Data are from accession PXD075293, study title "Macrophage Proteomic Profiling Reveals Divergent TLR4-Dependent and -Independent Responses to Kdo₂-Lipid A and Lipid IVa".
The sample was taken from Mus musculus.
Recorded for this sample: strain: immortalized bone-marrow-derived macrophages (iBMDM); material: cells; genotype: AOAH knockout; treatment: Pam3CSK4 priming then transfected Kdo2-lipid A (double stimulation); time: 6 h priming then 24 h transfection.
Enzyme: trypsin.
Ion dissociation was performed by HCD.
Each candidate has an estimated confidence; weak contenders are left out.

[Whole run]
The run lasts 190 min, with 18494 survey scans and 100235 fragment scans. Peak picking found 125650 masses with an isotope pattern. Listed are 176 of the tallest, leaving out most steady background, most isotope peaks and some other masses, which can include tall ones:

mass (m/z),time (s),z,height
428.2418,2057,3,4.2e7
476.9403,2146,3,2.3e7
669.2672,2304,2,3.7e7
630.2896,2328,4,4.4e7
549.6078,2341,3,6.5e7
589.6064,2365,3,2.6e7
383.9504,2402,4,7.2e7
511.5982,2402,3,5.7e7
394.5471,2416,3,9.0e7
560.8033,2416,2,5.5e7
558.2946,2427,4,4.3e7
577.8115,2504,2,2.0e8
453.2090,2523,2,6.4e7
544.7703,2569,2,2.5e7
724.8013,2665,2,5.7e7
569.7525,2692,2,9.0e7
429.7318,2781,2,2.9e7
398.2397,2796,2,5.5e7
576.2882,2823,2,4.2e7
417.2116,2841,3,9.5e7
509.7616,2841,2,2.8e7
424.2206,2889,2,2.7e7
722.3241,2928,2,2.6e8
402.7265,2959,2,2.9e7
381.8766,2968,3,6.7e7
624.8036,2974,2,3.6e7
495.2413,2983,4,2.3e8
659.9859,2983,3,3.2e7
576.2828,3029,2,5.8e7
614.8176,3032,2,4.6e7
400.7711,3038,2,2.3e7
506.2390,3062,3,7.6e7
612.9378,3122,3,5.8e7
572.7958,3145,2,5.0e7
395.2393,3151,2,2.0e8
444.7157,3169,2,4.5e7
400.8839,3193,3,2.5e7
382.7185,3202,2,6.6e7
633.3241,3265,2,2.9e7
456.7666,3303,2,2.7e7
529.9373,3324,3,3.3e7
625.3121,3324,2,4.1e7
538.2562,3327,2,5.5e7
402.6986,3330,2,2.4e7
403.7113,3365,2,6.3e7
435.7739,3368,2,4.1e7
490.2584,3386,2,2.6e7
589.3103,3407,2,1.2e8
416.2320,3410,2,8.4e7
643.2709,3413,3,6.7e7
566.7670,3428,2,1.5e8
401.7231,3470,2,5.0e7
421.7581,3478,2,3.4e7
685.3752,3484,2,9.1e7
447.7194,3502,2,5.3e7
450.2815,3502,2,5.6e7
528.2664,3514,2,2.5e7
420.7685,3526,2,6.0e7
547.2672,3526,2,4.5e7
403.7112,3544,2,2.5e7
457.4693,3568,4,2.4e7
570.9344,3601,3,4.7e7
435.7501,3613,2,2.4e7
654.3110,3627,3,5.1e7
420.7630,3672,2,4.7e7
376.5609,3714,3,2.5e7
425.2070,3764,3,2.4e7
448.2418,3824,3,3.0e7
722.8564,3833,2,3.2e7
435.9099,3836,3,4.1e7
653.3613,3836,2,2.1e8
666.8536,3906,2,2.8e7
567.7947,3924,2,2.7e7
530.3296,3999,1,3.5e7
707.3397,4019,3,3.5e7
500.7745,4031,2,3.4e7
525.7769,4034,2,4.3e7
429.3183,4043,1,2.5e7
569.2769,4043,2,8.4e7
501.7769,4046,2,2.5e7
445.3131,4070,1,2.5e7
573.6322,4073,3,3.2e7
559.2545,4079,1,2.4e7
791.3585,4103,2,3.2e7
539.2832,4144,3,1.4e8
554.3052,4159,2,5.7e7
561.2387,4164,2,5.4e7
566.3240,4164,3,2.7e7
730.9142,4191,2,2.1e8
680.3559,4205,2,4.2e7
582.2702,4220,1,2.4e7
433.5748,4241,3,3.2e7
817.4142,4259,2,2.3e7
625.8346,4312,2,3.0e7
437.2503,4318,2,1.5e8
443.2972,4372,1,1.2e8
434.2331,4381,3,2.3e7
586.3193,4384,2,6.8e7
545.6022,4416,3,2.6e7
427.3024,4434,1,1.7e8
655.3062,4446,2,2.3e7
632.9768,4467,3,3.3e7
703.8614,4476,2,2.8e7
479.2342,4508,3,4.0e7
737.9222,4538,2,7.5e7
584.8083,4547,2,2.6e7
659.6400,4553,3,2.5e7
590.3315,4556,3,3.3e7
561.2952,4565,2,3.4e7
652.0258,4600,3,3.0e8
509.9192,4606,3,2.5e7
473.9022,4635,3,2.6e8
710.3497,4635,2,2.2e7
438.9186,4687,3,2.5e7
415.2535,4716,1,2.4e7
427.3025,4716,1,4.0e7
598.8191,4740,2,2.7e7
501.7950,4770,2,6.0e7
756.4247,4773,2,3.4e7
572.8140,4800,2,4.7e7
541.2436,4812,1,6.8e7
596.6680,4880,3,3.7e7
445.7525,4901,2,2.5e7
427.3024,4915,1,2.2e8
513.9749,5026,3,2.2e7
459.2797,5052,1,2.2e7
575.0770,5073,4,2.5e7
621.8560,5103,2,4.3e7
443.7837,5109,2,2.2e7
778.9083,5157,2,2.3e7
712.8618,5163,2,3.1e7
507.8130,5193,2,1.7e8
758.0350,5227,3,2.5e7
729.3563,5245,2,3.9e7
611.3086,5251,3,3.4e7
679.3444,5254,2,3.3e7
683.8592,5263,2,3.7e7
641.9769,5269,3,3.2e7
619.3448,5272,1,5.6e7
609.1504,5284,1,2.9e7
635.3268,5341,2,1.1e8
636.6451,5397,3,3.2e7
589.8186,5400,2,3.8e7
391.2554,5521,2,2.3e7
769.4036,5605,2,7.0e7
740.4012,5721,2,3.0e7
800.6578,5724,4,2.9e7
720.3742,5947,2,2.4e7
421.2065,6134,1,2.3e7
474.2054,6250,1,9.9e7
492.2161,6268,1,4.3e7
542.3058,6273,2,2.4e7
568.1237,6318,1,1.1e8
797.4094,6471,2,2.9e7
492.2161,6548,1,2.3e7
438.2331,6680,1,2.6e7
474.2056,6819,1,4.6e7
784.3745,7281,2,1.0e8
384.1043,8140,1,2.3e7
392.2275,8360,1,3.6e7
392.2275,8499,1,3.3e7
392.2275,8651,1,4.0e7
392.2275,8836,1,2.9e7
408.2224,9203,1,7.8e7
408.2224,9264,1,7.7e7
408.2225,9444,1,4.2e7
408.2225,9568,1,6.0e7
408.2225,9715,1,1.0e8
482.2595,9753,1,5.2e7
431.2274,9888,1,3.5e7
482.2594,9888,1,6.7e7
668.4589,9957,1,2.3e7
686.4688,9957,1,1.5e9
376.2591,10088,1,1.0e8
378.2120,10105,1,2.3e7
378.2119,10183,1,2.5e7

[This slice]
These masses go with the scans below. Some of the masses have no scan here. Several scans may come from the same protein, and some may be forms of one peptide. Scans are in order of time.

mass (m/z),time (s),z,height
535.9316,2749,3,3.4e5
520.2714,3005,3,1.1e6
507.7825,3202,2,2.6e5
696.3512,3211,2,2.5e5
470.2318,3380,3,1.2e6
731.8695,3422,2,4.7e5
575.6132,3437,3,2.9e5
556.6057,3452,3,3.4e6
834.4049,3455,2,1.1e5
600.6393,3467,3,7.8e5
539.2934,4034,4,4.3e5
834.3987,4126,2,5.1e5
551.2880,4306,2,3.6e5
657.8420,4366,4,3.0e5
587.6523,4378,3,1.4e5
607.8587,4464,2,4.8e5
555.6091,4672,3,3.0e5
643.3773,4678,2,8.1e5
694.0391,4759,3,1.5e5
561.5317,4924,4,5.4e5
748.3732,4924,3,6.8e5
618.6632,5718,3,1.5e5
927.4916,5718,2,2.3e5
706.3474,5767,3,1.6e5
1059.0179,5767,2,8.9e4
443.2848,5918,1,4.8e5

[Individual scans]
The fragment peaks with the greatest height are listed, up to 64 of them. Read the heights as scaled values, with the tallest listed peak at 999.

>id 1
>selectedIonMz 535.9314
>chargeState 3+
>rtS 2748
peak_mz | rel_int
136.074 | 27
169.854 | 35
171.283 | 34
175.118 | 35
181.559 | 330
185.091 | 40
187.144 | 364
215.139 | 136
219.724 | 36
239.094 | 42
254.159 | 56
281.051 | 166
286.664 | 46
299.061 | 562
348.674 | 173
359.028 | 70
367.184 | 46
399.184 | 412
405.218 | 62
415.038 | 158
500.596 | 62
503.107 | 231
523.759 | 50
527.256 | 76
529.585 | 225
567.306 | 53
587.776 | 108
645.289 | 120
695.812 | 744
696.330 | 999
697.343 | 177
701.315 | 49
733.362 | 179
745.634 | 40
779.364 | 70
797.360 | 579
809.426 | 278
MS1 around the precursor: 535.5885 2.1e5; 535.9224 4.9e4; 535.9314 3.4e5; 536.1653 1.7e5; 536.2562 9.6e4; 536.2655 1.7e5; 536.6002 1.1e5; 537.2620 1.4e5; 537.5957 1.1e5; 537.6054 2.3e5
Candidate peptides:
#1 RPNAQELPSM(+15.99)YQR, 0.70
#2 none of these, 0.30
Fragment annotation:
y(1): 175.118
y(6): 797.360
y(6)++: 399.184
b(2): 254.159
b(5): 567.306
b(6): 696.330
b(6)++: 348.674
b(7): 809.426
b(7)++: 405.218
y(6)-CH4SO: 733.362
y(6)-H2O: 779.364
y(6)-CH4SO++: 367.184
imm(Y): 136.074

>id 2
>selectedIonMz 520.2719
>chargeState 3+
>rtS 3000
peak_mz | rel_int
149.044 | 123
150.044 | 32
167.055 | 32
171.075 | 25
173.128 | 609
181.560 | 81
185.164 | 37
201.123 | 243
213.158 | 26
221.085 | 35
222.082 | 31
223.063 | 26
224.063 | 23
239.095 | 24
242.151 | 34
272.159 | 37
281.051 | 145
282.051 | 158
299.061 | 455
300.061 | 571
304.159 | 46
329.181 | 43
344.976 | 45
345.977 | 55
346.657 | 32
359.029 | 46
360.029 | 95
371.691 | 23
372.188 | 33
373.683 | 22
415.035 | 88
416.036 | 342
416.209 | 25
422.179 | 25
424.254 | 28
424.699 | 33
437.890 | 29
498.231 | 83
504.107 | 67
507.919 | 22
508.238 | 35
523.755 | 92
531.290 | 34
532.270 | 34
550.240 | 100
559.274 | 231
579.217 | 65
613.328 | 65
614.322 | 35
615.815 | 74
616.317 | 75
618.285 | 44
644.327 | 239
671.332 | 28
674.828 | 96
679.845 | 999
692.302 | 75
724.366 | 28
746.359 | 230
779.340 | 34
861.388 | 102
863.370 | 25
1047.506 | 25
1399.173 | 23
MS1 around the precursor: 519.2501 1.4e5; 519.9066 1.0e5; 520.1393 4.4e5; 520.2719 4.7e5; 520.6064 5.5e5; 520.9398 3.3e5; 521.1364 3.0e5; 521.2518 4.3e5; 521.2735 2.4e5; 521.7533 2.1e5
Candidate peptides:
#1 TVAGLAGKDPVQC(+57.02)SR, 0.99
Fragment annotation:
y(3): 422.179
y(4): 550.240
y(6): 746.359
y(6)++: 373.683
y(7): 861.388
y(9)++: 523.755
y(10)++: 559.274
y(11)++: 615.815
y(12)++: 644.327
y(13)++: 679.845
b(2): 201.123
b(3): 272.159
b(4): 329.181
y(13)-NH3++: 671.332
b(5)-H2O: 424.254
a(2): 173.128
internal-AGL: 242.151
internal-AGKD: 372.188
y(11)++ M+1: 616.317

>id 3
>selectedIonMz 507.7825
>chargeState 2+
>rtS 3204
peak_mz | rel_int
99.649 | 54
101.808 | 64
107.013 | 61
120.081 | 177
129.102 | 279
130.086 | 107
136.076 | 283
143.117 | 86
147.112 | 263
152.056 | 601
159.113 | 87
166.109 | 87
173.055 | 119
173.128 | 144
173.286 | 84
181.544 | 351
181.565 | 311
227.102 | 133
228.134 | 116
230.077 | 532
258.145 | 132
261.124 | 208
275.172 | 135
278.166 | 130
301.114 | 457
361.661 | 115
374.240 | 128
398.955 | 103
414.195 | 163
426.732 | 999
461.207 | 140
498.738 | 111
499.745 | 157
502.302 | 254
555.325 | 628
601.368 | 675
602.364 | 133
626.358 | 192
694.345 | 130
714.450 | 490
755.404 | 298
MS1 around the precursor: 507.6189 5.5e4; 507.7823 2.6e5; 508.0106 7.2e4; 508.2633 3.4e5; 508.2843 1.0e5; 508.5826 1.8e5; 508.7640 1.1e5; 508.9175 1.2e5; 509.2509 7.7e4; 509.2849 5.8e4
Candidate peptides:
#1 DGGALVQVQK, 0.99
Fragment annotation:
y(1): 147.112
y(2): 275.172
y(3): 374.240
y(4): 502.302
y(5): 601.368
y(6): 714.450
b(2): 173.055
b(3): 230.077
b(4): 301.114
b(5): 414.195
y(1)-H2O: 129.102
y(1)-NH3: 130.086
y(2)-NH3: 258.145

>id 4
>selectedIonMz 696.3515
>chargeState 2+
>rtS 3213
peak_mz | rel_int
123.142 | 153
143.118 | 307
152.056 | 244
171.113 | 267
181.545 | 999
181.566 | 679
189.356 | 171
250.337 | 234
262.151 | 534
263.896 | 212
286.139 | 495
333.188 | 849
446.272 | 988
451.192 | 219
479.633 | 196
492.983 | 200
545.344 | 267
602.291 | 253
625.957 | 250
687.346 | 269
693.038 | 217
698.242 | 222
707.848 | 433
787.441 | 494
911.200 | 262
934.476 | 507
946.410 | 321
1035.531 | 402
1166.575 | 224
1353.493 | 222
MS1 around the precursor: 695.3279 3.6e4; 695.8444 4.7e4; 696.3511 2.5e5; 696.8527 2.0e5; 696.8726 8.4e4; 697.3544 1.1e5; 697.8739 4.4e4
Candidate peptides:
#1 AVDATM(+15.99)NQVLASR, 0.99
Fragment annotation:
y(2): 262.151
y(3): 333.188
y(4): 446.272
y(5): 545.344
y(7): 787.441
y(8): 934.476
y(9): 1035.531
b(2): 171.113
b(3): 286.139
y(11)-H2O++: 602.291
a(2): 143.118
prec-H2O++: 687.346

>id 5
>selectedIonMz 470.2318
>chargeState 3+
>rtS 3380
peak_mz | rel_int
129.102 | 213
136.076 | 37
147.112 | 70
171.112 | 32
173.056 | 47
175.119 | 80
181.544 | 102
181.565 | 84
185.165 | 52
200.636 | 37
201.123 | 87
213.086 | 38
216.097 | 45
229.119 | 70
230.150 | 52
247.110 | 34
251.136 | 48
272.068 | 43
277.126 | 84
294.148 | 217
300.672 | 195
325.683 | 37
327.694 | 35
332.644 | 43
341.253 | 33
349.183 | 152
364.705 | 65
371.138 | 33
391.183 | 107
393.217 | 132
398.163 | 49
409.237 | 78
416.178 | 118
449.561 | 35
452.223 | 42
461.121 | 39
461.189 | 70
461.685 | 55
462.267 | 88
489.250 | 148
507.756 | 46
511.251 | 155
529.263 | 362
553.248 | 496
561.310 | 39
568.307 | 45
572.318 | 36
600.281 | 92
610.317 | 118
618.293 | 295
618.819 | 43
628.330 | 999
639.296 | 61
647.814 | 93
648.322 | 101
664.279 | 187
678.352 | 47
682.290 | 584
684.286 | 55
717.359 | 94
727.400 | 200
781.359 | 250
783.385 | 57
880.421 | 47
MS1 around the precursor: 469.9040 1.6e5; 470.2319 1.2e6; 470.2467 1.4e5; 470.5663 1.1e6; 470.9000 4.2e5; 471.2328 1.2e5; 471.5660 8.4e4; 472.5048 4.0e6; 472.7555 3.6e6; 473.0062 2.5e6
Candidate peptides:
#1 DGDKLVVEC(+57.02)VM(+15.99)K, 0.99
Fragment annotation:
y(1): 147.112
y(2): 294.148
y(3): 393.217
y(4): 553.248
y(4)++: 277.126
y(5): 682.290
y(6): 781.359
y(6)++: 391.183
y(7): 880.421
y(9)++: 561.310
y(10)++: 618.819
b(2): 173.056
b(4): 416.178
b(5): 529.263
b(6): 628.330
b(7): 727.400
y(1)-H2O: 129.102
y(2)-CH4SO: 230.150
y(4)-CH4SO: 489.250
y(5)-CH4SO: 618.293
y(5)-H2O: 664.279
y(5)-H2O++: 332.644
y(6)-CH4SO: 717.359
b(4)-H2O: 398.163
b(5)-H2O: 511.251
b(6)-H2O: 610.317
internal-VE-CO: 201.123
internal-VE: 229.119
internal-VM(+15.99): 247.110
internal-KLV: 341.253

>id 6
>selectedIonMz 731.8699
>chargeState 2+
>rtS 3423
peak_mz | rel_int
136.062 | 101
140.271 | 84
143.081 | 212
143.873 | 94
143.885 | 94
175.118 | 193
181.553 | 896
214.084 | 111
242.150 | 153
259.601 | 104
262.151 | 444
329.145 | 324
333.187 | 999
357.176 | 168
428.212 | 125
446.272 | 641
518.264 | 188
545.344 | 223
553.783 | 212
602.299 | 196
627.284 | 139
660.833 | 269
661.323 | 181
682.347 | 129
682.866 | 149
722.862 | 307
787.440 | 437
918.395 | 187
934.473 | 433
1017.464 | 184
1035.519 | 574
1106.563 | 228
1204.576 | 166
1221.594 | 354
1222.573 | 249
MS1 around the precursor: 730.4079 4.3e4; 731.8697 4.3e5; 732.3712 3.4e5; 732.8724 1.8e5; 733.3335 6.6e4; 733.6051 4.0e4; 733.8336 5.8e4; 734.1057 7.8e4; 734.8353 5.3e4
Against scan 4, the neutral mass is about 71.04 Da heavier. The peaks in common include that scan's y(2), y(3), y(4), y(5), y(7), y(8) and y(9). Shifted by that mass: that scan's b(2) to 242.150 (b(3) here), b(3) to 357.176 (b(4) here).
Candidate peptides:
#1 AAVDATM(+15.99)NQVLASR, 0.99
Fragment annotation:
y(1): 175.118
y(2): 262.151
y(3): 333.187
y(4): 446.272
y(5): 545.344
y(7): 787.440
y(8): 934.473
y(9): 1035.519
y(9)++: 518.264
y(10): 1106.563
y(10)++: 553.783
y(11): 1221.594
y(12)++: 660.833
b(2): 143.081
b(3): 242.150
b(4): 357.176
b(5): 428.212
b(9): 918.395
b(10): 1017.464
y(11)-H2O++: 602.299
prec-H2O++: 722.862

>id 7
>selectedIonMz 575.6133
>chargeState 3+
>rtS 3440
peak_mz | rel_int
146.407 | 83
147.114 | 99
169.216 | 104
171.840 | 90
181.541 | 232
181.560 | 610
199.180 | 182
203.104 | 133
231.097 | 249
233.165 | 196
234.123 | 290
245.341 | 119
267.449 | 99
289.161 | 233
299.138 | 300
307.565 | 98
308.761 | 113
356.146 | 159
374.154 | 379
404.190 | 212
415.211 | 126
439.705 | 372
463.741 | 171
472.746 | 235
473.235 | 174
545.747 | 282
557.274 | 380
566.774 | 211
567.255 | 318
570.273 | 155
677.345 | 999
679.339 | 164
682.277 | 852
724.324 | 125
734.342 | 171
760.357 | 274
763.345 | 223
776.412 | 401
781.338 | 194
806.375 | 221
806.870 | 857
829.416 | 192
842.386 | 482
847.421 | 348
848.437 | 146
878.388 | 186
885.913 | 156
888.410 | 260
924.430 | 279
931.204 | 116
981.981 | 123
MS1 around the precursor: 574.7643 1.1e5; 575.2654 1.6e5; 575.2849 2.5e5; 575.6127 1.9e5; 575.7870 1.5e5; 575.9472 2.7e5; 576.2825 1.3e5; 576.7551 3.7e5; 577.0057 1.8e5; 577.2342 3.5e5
Candidate peptides:
#1 IFQK(+57.02)GESPVDYDGGR, 0.45
#2 IFQKGE(+57.02)SPVDYDGGR, 0.20
#3 (+57.02)-IFQKGESPVDYDGGR, 0.05
#4 none of these, 0.30
The doubt is over which residue is modified.
Fragment annotation, assuming the first:
y(3): 289.161
y(4): 404.190
y(5): 567.255
y(6): 682.277
y(7): 781.338
y(8): 878.388
y(8)++: 439.705
y(14)++: 806.375
b(7): 847.421
b(8)++: 472.746
y(7)-H2O: 763.345
y(13)-NH3++: 724.324
b(7)-H2O: 829.416
b(7)-H2O++: 415.211
b(8)-H2O++: 463.741
a(2): 233.165

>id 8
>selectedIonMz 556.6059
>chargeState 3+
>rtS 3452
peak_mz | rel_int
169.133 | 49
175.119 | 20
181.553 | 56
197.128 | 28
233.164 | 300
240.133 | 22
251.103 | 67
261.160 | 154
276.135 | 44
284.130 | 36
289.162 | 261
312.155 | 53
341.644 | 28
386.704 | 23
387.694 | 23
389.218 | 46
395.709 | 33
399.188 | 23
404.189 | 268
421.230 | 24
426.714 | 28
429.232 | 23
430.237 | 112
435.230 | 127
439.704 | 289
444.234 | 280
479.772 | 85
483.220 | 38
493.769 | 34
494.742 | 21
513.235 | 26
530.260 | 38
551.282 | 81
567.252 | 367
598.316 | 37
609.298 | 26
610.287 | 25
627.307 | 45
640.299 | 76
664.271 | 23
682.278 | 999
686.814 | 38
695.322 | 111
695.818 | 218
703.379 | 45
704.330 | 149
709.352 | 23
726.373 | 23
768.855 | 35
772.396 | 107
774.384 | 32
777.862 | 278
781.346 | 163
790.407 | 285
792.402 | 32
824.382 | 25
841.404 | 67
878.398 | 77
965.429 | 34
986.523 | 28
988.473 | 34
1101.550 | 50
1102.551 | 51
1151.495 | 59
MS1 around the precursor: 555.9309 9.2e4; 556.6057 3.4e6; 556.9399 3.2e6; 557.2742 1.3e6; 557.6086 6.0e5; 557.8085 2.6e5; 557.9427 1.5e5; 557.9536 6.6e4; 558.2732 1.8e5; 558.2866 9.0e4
Candidate peptides:
#1 IFQKGESPVDYDGGR, 0.99
Fragment annotation:
y(1): 175.119
y(3): 289.162
y(4): 404.189
y(5): 567.252
y(5)++: 284.130
y(6): 682.278
y(6)++: 341.644
y(7): 781.346
y(8): 878.398
y(8)++: 439.704
y(9): 965.429
y(9)++: 483.220
y(11): 1151.495
y(12)++: 640.299
y(13)++: 704.330
y(14)++: 777.862
b(2): 261.160
b(3): 389.218
b(6): 703.379
b(7): 790.407
b(7)++: 395.709
b(8)++: 444.234
b(9): 986.523
b(9)++: 493.769
b(10): 1101.550
b(10)++: 551.282
y(6)-H2O: 664.271
y(13)-H2O++: 695.322
y(13)-NH3++: 695.818
y(14)-H2O++: 768.855
b(7)-H2O: 772.396
b(7)-H2O++: 386.704
b(8)-H2O++: 435.230
a(2): 233.164
internal-PV-CO: 169.133
internal-PV: 197.128
internal-FQ: 276.135
internal-PVD: 312.155
internal-SPVD: 399.188
b(10) M+1: 1102.551

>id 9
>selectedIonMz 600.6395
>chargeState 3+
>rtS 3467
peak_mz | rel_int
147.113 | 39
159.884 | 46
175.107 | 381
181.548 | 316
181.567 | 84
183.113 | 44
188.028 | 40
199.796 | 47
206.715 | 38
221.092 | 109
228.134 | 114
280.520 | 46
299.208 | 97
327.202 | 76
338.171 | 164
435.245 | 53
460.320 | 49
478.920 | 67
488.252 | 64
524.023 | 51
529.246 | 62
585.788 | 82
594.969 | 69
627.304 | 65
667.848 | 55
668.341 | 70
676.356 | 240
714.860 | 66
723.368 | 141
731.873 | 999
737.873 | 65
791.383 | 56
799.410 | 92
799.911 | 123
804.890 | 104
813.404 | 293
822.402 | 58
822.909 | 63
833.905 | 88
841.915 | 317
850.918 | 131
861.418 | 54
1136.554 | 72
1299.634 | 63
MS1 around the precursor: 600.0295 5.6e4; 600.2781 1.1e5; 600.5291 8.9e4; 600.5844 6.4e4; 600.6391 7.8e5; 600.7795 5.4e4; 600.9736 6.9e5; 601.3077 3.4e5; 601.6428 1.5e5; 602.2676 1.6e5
Candidate peptides:
#1 VGAVNADKHQSLGGQYGV, 0.99
Fragment annotation:
y(2): 175.107
y(3): 338.171
y(16)++: 822.402
y(17)++: 850.918
b(3): 228.134
b(4): 327.202
b(7): 627.304
b(14)++: 667.848
b(15)++: 731.873
b(16)++: 813.404
b(17)++: 841.915
b(16)-NH3++: 804.890
a(4): 299.208
internal-YG: 221.092
y(16)++ M+1: 822.909

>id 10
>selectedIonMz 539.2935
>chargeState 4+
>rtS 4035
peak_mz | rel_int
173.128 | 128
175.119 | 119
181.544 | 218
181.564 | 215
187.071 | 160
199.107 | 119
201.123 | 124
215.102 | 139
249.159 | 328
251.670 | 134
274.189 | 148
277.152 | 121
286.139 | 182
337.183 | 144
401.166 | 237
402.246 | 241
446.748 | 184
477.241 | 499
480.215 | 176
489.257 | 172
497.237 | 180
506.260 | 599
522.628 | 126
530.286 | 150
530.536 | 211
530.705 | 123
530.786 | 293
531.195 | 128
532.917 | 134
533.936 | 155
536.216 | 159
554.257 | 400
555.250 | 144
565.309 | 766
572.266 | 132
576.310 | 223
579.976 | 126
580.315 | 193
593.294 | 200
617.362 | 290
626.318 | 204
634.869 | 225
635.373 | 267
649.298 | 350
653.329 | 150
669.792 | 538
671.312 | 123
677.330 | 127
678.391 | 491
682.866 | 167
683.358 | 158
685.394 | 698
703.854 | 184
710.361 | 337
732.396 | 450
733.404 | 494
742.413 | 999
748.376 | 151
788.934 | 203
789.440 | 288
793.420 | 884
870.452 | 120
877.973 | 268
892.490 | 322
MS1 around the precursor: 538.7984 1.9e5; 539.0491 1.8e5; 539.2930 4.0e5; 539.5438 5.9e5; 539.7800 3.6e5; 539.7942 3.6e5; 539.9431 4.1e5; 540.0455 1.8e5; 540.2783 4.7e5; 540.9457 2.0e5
Candidate peptides:
#1 QATVGDVNTDRPGLLDLK(+57.02)GK, 0.30
#2 QATVGDVNTDRPGLLD(+57.02)LKGK, 0.05
#3 none of these, 0.65
The doubt is over which residue is modified.
Fragment annotation, assuming the first:
y(4)++: 251.670
y(5): 617.362
y(11)++: 634.869
y(12)++: 685.394
y(13)++: 742.413
y(16)++: 877.973
b(6): 572.266
y(13)-H2O++: 733.404
b(6)-H2O: 554.257
b(7)-H2O: 653.329
b(14)-H2O++: 703.854
y(11)++ M+1: 635.373

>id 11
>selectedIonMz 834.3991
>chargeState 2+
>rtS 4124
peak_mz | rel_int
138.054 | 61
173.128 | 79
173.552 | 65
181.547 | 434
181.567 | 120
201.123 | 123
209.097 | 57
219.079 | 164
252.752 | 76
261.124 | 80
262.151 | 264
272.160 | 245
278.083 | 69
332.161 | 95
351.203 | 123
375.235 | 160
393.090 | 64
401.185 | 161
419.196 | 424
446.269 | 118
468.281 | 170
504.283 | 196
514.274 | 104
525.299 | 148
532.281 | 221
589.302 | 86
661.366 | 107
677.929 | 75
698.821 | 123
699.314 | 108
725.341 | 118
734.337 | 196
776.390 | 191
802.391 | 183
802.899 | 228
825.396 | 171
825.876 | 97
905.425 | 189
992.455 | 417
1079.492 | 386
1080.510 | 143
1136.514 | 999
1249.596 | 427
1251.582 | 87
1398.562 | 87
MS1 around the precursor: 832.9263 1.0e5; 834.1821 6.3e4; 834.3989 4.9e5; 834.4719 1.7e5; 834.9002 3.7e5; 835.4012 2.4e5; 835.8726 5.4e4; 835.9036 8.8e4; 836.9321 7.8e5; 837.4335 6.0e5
Candidate peptides:
#1 SLAM(+15.99)LGSSEDNTALSR, 0.99
Fragment annotation:
y(2): 262.151
y(3): 375.235
y(4): 446.269
y(6): 661.366
y(7): 776.390
y(8): 905.425
y(9): 992.455
y(10): 1079.492
y(11): 1136.514
y(12): 1249.596
y(13)++: 698.821
y(14)++: 734.337
b(2): 201.123
b(3): 272.160
b(4): 419.196
b(5): 532.281
b(6): 589.302
y(14)-H2O++: 725.341
b(4)-H2O: 401.185
b(5)-CH4SO: 468.281
b(5)-H2O: 514.274
b(6)-CH4SO: 525.299
a(2): 173.128
a(5): 504.283
prec-H2O++: 825.396
prec-NH3++: 825.876
internal-AM(+15.99): 219.079
internal-M(+15.99)L: 261.124
internal-LAM(+15.99): 332.161

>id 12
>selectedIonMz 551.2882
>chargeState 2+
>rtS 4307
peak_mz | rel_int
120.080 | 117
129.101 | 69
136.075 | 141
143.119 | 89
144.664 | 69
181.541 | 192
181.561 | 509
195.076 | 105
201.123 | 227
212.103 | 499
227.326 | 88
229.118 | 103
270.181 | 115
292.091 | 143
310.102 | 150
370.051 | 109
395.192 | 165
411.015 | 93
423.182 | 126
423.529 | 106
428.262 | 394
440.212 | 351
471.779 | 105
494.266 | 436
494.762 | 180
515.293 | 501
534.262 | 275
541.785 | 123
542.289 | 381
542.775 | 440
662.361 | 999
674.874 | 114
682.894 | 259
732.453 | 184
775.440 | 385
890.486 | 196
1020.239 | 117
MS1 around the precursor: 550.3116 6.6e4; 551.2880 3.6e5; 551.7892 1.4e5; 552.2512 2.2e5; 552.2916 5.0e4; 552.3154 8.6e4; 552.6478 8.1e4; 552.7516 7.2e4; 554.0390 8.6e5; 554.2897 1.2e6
Candidate peptides:
#1 NPDIFSPGVR, 0.99
Fragment annotation:
y(4): 428.262
y(5): 515.293
y(6): 662.361
y(7): 775.440
y(9)++: 494.266
b(2): 212.103
b(4): 440.212
b(2)-NH3: 195.076
b(3)-NH3: 310.102
prec-NH3++: 542.775
internal-DI-CO: 201.123
internal-DI: 229.118
imm(F): 120.080

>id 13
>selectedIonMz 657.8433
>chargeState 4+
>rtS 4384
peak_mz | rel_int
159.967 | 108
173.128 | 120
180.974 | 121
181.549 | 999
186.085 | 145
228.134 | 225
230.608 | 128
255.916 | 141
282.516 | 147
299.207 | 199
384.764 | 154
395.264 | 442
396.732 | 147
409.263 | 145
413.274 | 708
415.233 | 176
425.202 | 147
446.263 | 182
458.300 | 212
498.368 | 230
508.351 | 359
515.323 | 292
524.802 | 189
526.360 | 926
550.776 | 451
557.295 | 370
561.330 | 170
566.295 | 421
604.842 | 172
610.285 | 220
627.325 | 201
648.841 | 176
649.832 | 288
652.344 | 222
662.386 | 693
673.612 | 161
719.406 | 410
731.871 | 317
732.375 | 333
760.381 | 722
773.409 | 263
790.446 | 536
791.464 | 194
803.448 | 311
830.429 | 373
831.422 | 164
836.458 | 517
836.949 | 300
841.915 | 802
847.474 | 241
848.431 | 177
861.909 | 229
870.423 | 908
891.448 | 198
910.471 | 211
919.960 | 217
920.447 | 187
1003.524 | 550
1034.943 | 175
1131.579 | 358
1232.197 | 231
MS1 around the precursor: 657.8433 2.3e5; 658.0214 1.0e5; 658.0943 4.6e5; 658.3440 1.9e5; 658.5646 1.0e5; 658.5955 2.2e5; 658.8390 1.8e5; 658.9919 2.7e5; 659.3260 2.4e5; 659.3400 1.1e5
Candidate peptides:
#1 VGAVNADK(+57.02)HQSLGGQYGVQGFPTIK, 0.15
#2 VGAVNADKH(+57.02)QSLGGQYGVQGFPTIK, 0.15
#3 VGAVNAD(+57.02)KHQSLGGQYGVQGFPTIK, 0.05
#4 none of these, 0.65
The doubt is over which residue is modified.
Fragment annotation, assuming the first:
y(4): 458.300
y(6): 662.386
y(7): 790.446
b(3): 228.134
b(15)++: 760.381
b(16)++: 841.915
b(17)++: 870.423
b(18)++: 919.960
b(7)-NH3: 610.285
b(17)-NH3++: 861.909

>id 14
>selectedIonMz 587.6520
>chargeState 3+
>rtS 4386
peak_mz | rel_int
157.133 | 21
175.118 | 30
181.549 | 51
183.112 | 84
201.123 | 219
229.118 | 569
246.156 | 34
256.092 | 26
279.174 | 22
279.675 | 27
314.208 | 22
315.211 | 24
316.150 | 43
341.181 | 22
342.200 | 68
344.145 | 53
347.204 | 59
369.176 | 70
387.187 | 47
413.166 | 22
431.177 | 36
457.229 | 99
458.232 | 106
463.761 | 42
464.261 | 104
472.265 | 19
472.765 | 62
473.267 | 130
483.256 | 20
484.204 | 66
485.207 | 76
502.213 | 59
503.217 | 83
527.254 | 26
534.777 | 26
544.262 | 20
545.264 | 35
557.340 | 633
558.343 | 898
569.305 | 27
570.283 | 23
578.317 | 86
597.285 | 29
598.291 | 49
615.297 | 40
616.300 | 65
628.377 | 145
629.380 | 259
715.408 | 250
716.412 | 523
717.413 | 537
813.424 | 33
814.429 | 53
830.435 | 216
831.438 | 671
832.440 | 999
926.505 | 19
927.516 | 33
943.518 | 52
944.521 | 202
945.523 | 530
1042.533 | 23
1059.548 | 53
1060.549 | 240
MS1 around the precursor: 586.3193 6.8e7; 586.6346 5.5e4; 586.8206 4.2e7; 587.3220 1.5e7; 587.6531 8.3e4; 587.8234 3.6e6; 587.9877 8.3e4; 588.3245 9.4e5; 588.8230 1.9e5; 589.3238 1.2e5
Candidate peptides:
#1 RLHFFMPGFAPLTAR, 0.80
#2 none of these, 0.20
Fragment annotation:
y(1): 175.118
y(2): 246.156
y(3): 347.204
y(5): 557.340
y(5)++: 279.174
y(6): 628.377

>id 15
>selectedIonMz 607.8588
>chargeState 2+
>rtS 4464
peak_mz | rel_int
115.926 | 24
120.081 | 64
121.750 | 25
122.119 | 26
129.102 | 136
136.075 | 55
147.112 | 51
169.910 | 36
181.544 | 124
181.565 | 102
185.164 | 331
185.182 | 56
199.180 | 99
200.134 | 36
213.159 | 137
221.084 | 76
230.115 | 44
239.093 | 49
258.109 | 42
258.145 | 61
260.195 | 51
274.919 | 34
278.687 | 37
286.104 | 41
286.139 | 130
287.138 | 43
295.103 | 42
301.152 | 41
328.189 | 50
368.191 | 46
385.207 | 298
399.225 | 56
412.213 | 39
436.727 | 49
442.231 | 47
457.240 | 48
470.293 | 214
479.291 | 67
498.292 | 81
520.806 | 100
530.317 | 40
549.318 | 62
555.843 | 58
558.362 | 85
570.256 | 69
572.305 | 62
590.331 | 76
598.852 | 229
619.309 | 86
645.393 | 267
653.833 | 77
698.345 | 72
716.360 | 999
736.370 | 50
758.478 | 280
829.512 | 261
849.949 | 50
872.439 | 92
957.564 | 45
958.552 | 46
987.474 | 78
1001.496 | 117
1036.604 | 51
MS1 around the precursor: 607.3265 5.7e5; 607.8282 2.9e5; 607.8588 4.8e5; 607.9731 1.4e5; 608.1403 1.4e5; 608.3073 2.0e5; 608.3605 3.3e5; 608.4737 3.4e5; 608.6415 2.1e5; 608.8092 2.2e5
Candidate peptides:
#1 VGTQALSGAGLLK, 0.99
Fragment annotation:
y(1): 147.112
y(2): 260.195
y(6): 558.362
y(7): 645.393
y(8): 758.478
y(9): 829.512
y(10): 957.564
y(10)++: 479.291
b(3): 258.145
b(5): 457.240
y(11)-H2O++: 520.806
y(12)-H2O++: 549.318
b(4)-H2O: 368.191
a(2): 129.102
prec-H2O++: 598.852
internal-TQA: 301.152

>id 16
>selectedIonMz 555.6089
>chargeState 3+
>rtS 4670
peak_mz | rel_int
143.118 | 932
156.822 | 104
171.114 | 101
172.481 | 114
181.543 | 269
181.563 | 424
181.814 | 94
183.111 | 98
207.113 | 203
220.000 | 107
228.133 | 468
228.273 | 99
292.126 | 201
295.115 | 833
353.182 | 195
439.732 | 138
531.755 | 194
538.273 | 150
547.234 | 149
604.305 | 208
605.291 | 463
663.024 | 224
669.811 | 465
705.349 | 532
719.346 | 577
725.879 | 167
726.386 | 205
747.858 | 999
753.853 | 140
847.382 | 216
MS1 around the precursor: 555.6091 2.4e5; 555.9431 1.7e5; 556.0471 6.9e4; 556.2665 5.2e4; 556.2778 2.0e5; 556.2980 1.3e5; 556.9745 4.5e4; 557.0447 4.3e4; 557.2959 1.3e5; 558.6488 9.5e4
Candidate peptides:
#1 (+57.02)-LGVEFDEITADDRK, 0.80
#2 none of these, 0.20
Fragment annotation:
y(5): 604.305
y(6): 705.349
y(6)++: 353.182
y(9)++: 531.755
y(10)++: 605.291
y(11)++: 669.811
y(12)++: 719.346
y(13)++: 747.858
b(1): 171.114
b(2): 228.133
b(7): 847.382
a(1): 143.118

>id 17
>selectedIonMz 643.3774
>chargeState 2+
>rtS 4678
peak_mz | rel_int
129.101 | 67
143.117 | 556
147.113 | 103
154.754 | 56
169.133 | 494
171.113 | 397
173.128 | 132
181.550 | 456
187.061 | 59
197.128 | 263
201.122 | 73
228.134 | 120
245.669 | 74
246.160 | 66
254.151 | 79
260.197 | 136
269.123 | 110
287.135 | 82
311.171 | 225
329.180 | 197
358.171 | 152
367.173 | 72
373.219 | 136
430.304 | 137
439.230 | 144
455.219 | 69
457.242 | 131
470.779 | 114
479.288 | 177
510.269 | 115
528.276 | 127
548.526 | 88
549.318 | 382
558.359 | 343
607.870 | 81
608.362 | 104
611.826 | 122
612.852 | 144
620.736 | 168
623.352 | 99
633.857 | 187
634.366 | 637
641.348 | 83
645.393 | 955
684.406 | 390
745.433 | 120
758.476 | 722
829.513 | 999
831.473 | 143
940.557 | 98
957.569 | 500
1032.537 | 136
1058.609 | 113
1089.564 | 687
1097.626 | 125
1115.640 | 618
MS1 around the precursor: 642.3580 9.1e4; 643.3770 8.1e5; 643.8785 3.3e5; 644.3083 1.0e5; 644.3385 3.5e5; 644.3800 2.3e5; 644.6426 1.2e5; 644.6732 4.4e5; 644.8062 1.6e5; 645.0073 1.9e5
Relative to scan 15, the neutral mass is about 71.04 Da heavier. The peaks in common include that scan's y(1), y(2), y(6), y(7), y(8), y(9), y(10) and y(10)++. Shifted by that mass: that scan's b(3) to 329.180 (b(4) here), b(5) to 528.276 (b(6) here).
Candidate peptides:
#1 AVGTQALSGAGLLK, 0.99
Fragment annotation:
y(1): 147.113
y(2): 260.197
y(4): 430.304
y(6): 558.359
y(7): 645.393
y(8): 758.476
y(9): 829.513
y(10): 957.569
y(10)++: 479.288
y(11): 1058.609
y(12): 1115.640
b(2): 171.113
b(3): 228.134
b(4): 329.180
b(5): 457.242
b(6): 528.276
y(1)-H2O: 129.101
y(10)-NH3++: 470.779
y(12)-H2O: 1097.626
y(12)-H2O++: 549.318
b(4)-H2O: 311.171
b(5)-H2O: 439.230
b(6)-H2O: 510.269
b(7)-H2O: 623.352
a(2): 143.117
prec-H2O++: 634.366
internal-LS-CO: 173.128
internal-LS: 201.122
internal-GTQ-H2O: 269.123
internal-GTQ: 287.135
internal-GTQA: 358.171

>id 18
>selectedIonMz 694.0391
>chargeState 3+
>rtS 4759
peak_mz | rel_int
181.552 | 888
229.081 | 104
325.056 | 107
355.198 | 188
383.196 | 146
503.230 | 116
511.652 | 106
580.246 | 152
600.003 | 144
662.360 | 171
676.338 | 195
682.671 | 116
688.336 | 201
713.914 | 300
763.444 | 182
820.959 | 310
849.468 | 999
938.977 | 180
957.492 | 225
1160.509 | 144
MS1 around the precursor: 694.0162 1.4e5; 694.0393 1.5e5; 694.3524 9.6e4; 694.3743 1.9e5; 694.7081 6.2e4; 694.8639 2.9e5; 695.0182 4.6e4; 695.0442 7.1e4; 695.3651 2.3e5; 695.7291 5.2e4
Candidate peptides:
#1 (-17.03)-QATVGDVNTDRPGLLDLKGK, 0.90
Fragment annotation:
y(13)++: 713.914
y(14)++: 763.444
y(15)++: 820.959
y(16)++: 849.468
b(4): 383.196
a(4): 355.198

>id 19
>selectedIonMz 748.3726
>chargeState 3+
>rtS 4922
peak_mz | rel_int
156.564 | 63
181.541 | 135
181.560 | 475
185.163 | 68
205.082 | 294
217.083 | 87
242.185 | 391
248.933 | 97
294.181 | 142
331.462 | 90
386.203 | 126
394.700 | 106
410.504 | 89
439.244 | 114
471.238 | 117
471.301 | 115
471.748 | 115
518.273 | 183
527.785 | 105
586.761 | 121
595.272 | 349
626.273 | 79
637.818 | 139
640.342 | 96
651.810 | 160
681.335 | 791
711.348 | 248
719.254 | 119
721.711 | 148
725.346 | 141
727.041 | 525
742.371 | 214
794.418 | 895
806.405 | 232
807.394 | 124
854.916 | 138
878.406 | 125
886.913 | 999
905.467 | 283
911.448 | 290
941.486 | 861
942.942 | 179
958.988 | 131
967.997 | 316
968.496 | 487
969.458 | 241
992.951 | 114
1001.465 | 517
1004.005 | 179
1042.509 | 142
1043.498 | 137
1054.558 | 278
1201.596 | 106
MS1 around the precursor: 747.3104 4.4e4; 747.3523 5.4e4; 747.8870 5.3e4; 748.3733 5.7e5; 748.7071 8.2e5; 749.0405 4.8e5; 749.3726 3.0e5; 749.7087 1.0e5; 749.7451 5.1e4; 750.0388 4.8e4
Candidate peptides:
#1 LKTQPTDEEM(+15.99)LFIYSHFK, 0.99
Fragment annotation:
y(2): 294.181
y(4): 518.273
y(5): 681.335
y(6): 794.418
y(7): 941.486
y(8): 1054.558
y(8)++: 527.785
y(9): 1201.596
y(14)++: 886.913
y(16)++: 1001.465
b(2): 242.185
b(4): 471.301
b(9): 1042.509
b(10)++: 595.272
b(11)++: 651.810
b(12)++: 725.346
y(14)-NH3++: 878.406
y(16)-NH3++: 992.951
b(10)-NH3++: 586.761
b(14)-NH3++: 854.916
prec-CH4SO+++: 727.041
prec-H2O+++: 742.371
internal-TD: 217.083
internal-PTDEEM(+15.99): 719.254

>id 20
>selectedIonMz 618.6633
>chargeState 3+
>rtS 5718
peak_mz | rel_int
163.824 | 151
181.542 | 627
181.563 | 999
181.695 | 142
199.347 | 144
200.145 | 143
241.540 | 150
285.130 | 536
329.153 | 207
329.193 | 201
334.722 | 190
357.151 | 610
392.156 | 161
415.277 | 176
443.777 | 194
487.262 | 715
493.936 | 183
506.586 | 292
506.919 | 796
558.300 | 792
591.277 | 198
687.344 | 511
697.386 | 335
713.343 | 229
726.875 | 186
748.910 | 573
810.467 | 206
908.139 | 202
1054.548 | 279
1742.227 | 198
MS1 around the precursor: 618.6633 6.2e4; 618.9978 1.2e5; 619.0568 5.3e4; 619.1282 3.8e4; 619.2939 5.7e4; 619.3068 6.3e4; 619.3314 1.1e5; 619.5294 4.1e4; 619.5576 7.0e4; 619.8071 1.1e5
Candidate peptides:
#1 (-17.03)-QFVPTKIEQIEAGTPGR, 0.90
Fragment annotation:
y(3): 329.193
y(5): 487.262
y(6): 558.300
y(7): 687.344
y(14)++: 748.910
b(9): 1054.548
internal-PTKIEQ: 697.386

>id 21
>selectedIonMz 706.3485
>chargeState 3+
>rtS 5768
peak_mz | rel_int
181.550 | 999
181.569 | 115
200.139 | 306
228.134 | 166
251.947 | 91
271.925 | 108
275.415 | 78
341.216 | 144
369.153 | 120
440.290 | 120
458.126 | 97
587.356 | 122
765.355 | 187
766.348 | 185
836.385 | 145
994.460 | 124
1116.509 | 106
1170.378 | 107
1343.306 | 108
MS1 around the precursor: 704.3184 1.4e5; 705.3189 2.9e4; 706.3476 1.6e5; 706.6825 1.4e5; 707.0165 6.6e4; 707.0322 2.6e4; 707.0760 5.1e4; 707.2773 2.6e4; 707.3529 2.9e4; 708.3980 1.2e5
Candidate peptides:
#1 NIIVFYGSQTGTAEEFANR, 0.90
Fragment annotation:
y(6): 765.355
y(7): 836.385
y(9): 994.460
b(2): 228.134
b(3): 341.216
b(4): 440.290
b(5): 587.356
a(2): 200.139

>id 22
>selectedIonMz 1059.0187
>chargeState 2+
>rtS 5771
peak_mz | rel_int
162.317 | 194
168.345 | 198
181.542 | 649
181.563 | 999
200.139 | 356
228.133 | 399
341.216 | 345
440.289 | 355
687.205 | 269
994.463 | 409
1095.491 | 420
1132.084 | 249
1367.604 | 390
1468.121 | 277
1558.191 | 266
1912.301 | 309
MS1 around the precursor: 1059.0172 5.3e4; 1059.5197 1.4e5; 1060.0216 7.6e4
The same neutral mass as scan 21, in a different charge state and at about the same time. The peaks in common include that scan's b(2), b(3), b(4) and y(9).
Candidate peptides:
#1 NIIVFYGSQTGTAEEFANR, 0.90
Fragment annotation:
y(9): 994.463
y(10): 1095.491
y(13): 1367.604
b(2): 228.133
b(3): 341.216
b(4): 440.289
a(2): 200.139

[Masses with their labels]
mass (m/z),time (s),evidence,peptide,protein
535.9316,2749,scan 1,RPNAQELPSM(+15.99)YQR (uncertain),"Phb2, if the peptide is right"
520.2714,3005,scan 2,TVAGLAGKDPVQC(+57.02)SR,Park7
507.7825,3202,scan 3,DGGALVQVQK,Fabp4
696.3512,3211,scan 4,AVDATM(+15.99)NQVLASR,a variant or close relative of Pdia6
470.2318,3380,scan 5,DGDKLVVEC(+57.02)VM(+15.99)K,Fabp4
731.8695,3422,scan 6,AAVDATM(+15.99)NQVLASR,a variant or close relative of Pdia6
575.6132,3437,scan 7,IFQK(+57.02)GESPVDYDGGR (only a guess),"Pdia6, if the peptide is right"
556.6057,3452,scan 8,IFQKGESPVDYDGGR,Pdia6
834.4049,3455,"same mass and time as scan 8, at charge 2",IFQKGESPVDYDGGR,Pdia6
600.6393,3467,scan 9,VGAVNADKHQSLGGQYGV,Pdia6
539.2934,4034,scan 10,QATVGDVNTDRPGLLDLK(+57.02)GK (only a guess),"Dbi, if the peptide is right"
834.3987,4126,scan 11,SLAM(+15.99)LGSSEDNTALSR,Snx1
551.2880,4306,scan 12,NPDIFSPGVR,Cluh
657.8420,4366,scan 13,VGAVNADK(+57.02)HQSLGGQYGVQGFPTIK (only a guess),"Pdia6, if the peptide is right"
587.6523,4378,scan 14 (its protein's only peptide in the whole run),RLHFFMPGFAPLTAR (uncertain),"Tubb3 (or a close relative), if the peptide is right (rests on one peptide)"
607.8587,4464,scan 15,VGTQALSGAGLLK,Snx1
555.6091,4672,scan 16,(+57.02)-LGVEFDEITADDRK (uncertain),"Fabp4, if the peptide is right"
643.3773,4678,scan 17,AVGTQALSGAGLLK,Snx1
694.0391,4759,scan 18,(-17.03)-QATVGDVNTDRPGLLDLKGK,Dbi
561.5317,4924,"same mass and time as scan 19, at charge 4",LKTQPTDEEM(+15.99)LFIYSHFK,Dbi
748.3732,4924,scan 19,LKTQPTDEEM(+15.99)LFIYSHFK,Dbi
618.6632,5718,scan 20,(-17.03)-QFVPTKIEQIEAGTPGR,Txnrd1
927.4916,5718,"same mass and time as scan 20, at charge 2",(-17.03)-QFVPTKIEQIEAGTPGR,Txnrd1
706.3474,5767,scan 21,NIIVFYGSQTGTAEEFANR,Por
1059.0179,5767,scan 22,NIIVFYGSQTGTAEEFANR,Por
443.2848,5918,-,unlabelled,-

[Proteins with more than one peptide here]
- Scans 3 and 5: 2 peptides of Fatty acid-binding protein, adipocyte (Fabp4, P04117). These scans cover residues 88-97 and 110-121 of its 132 residues. Scan 16 may belong here too.
- Scans 4, 6, 8 and 9: 4 peptides of Protein disulfide-isomerase A6 (Pdia6, Q922R8) or of its close relatives. Scans 7 and 13 may belong here too.
- Scans 11, 15 and 17: 3 peptides of Sorting nexin-1 (Snx1, Q9WV80). These scans cover residues 273-286 and 350-365 of its 522 residues.
- Scans 18 and 19: 2 peptides of Acyl-CoA-binding protein (Dbi, P31786). These scans cover residues 16-53 of its 87 residues. Scan 10 may belong here too.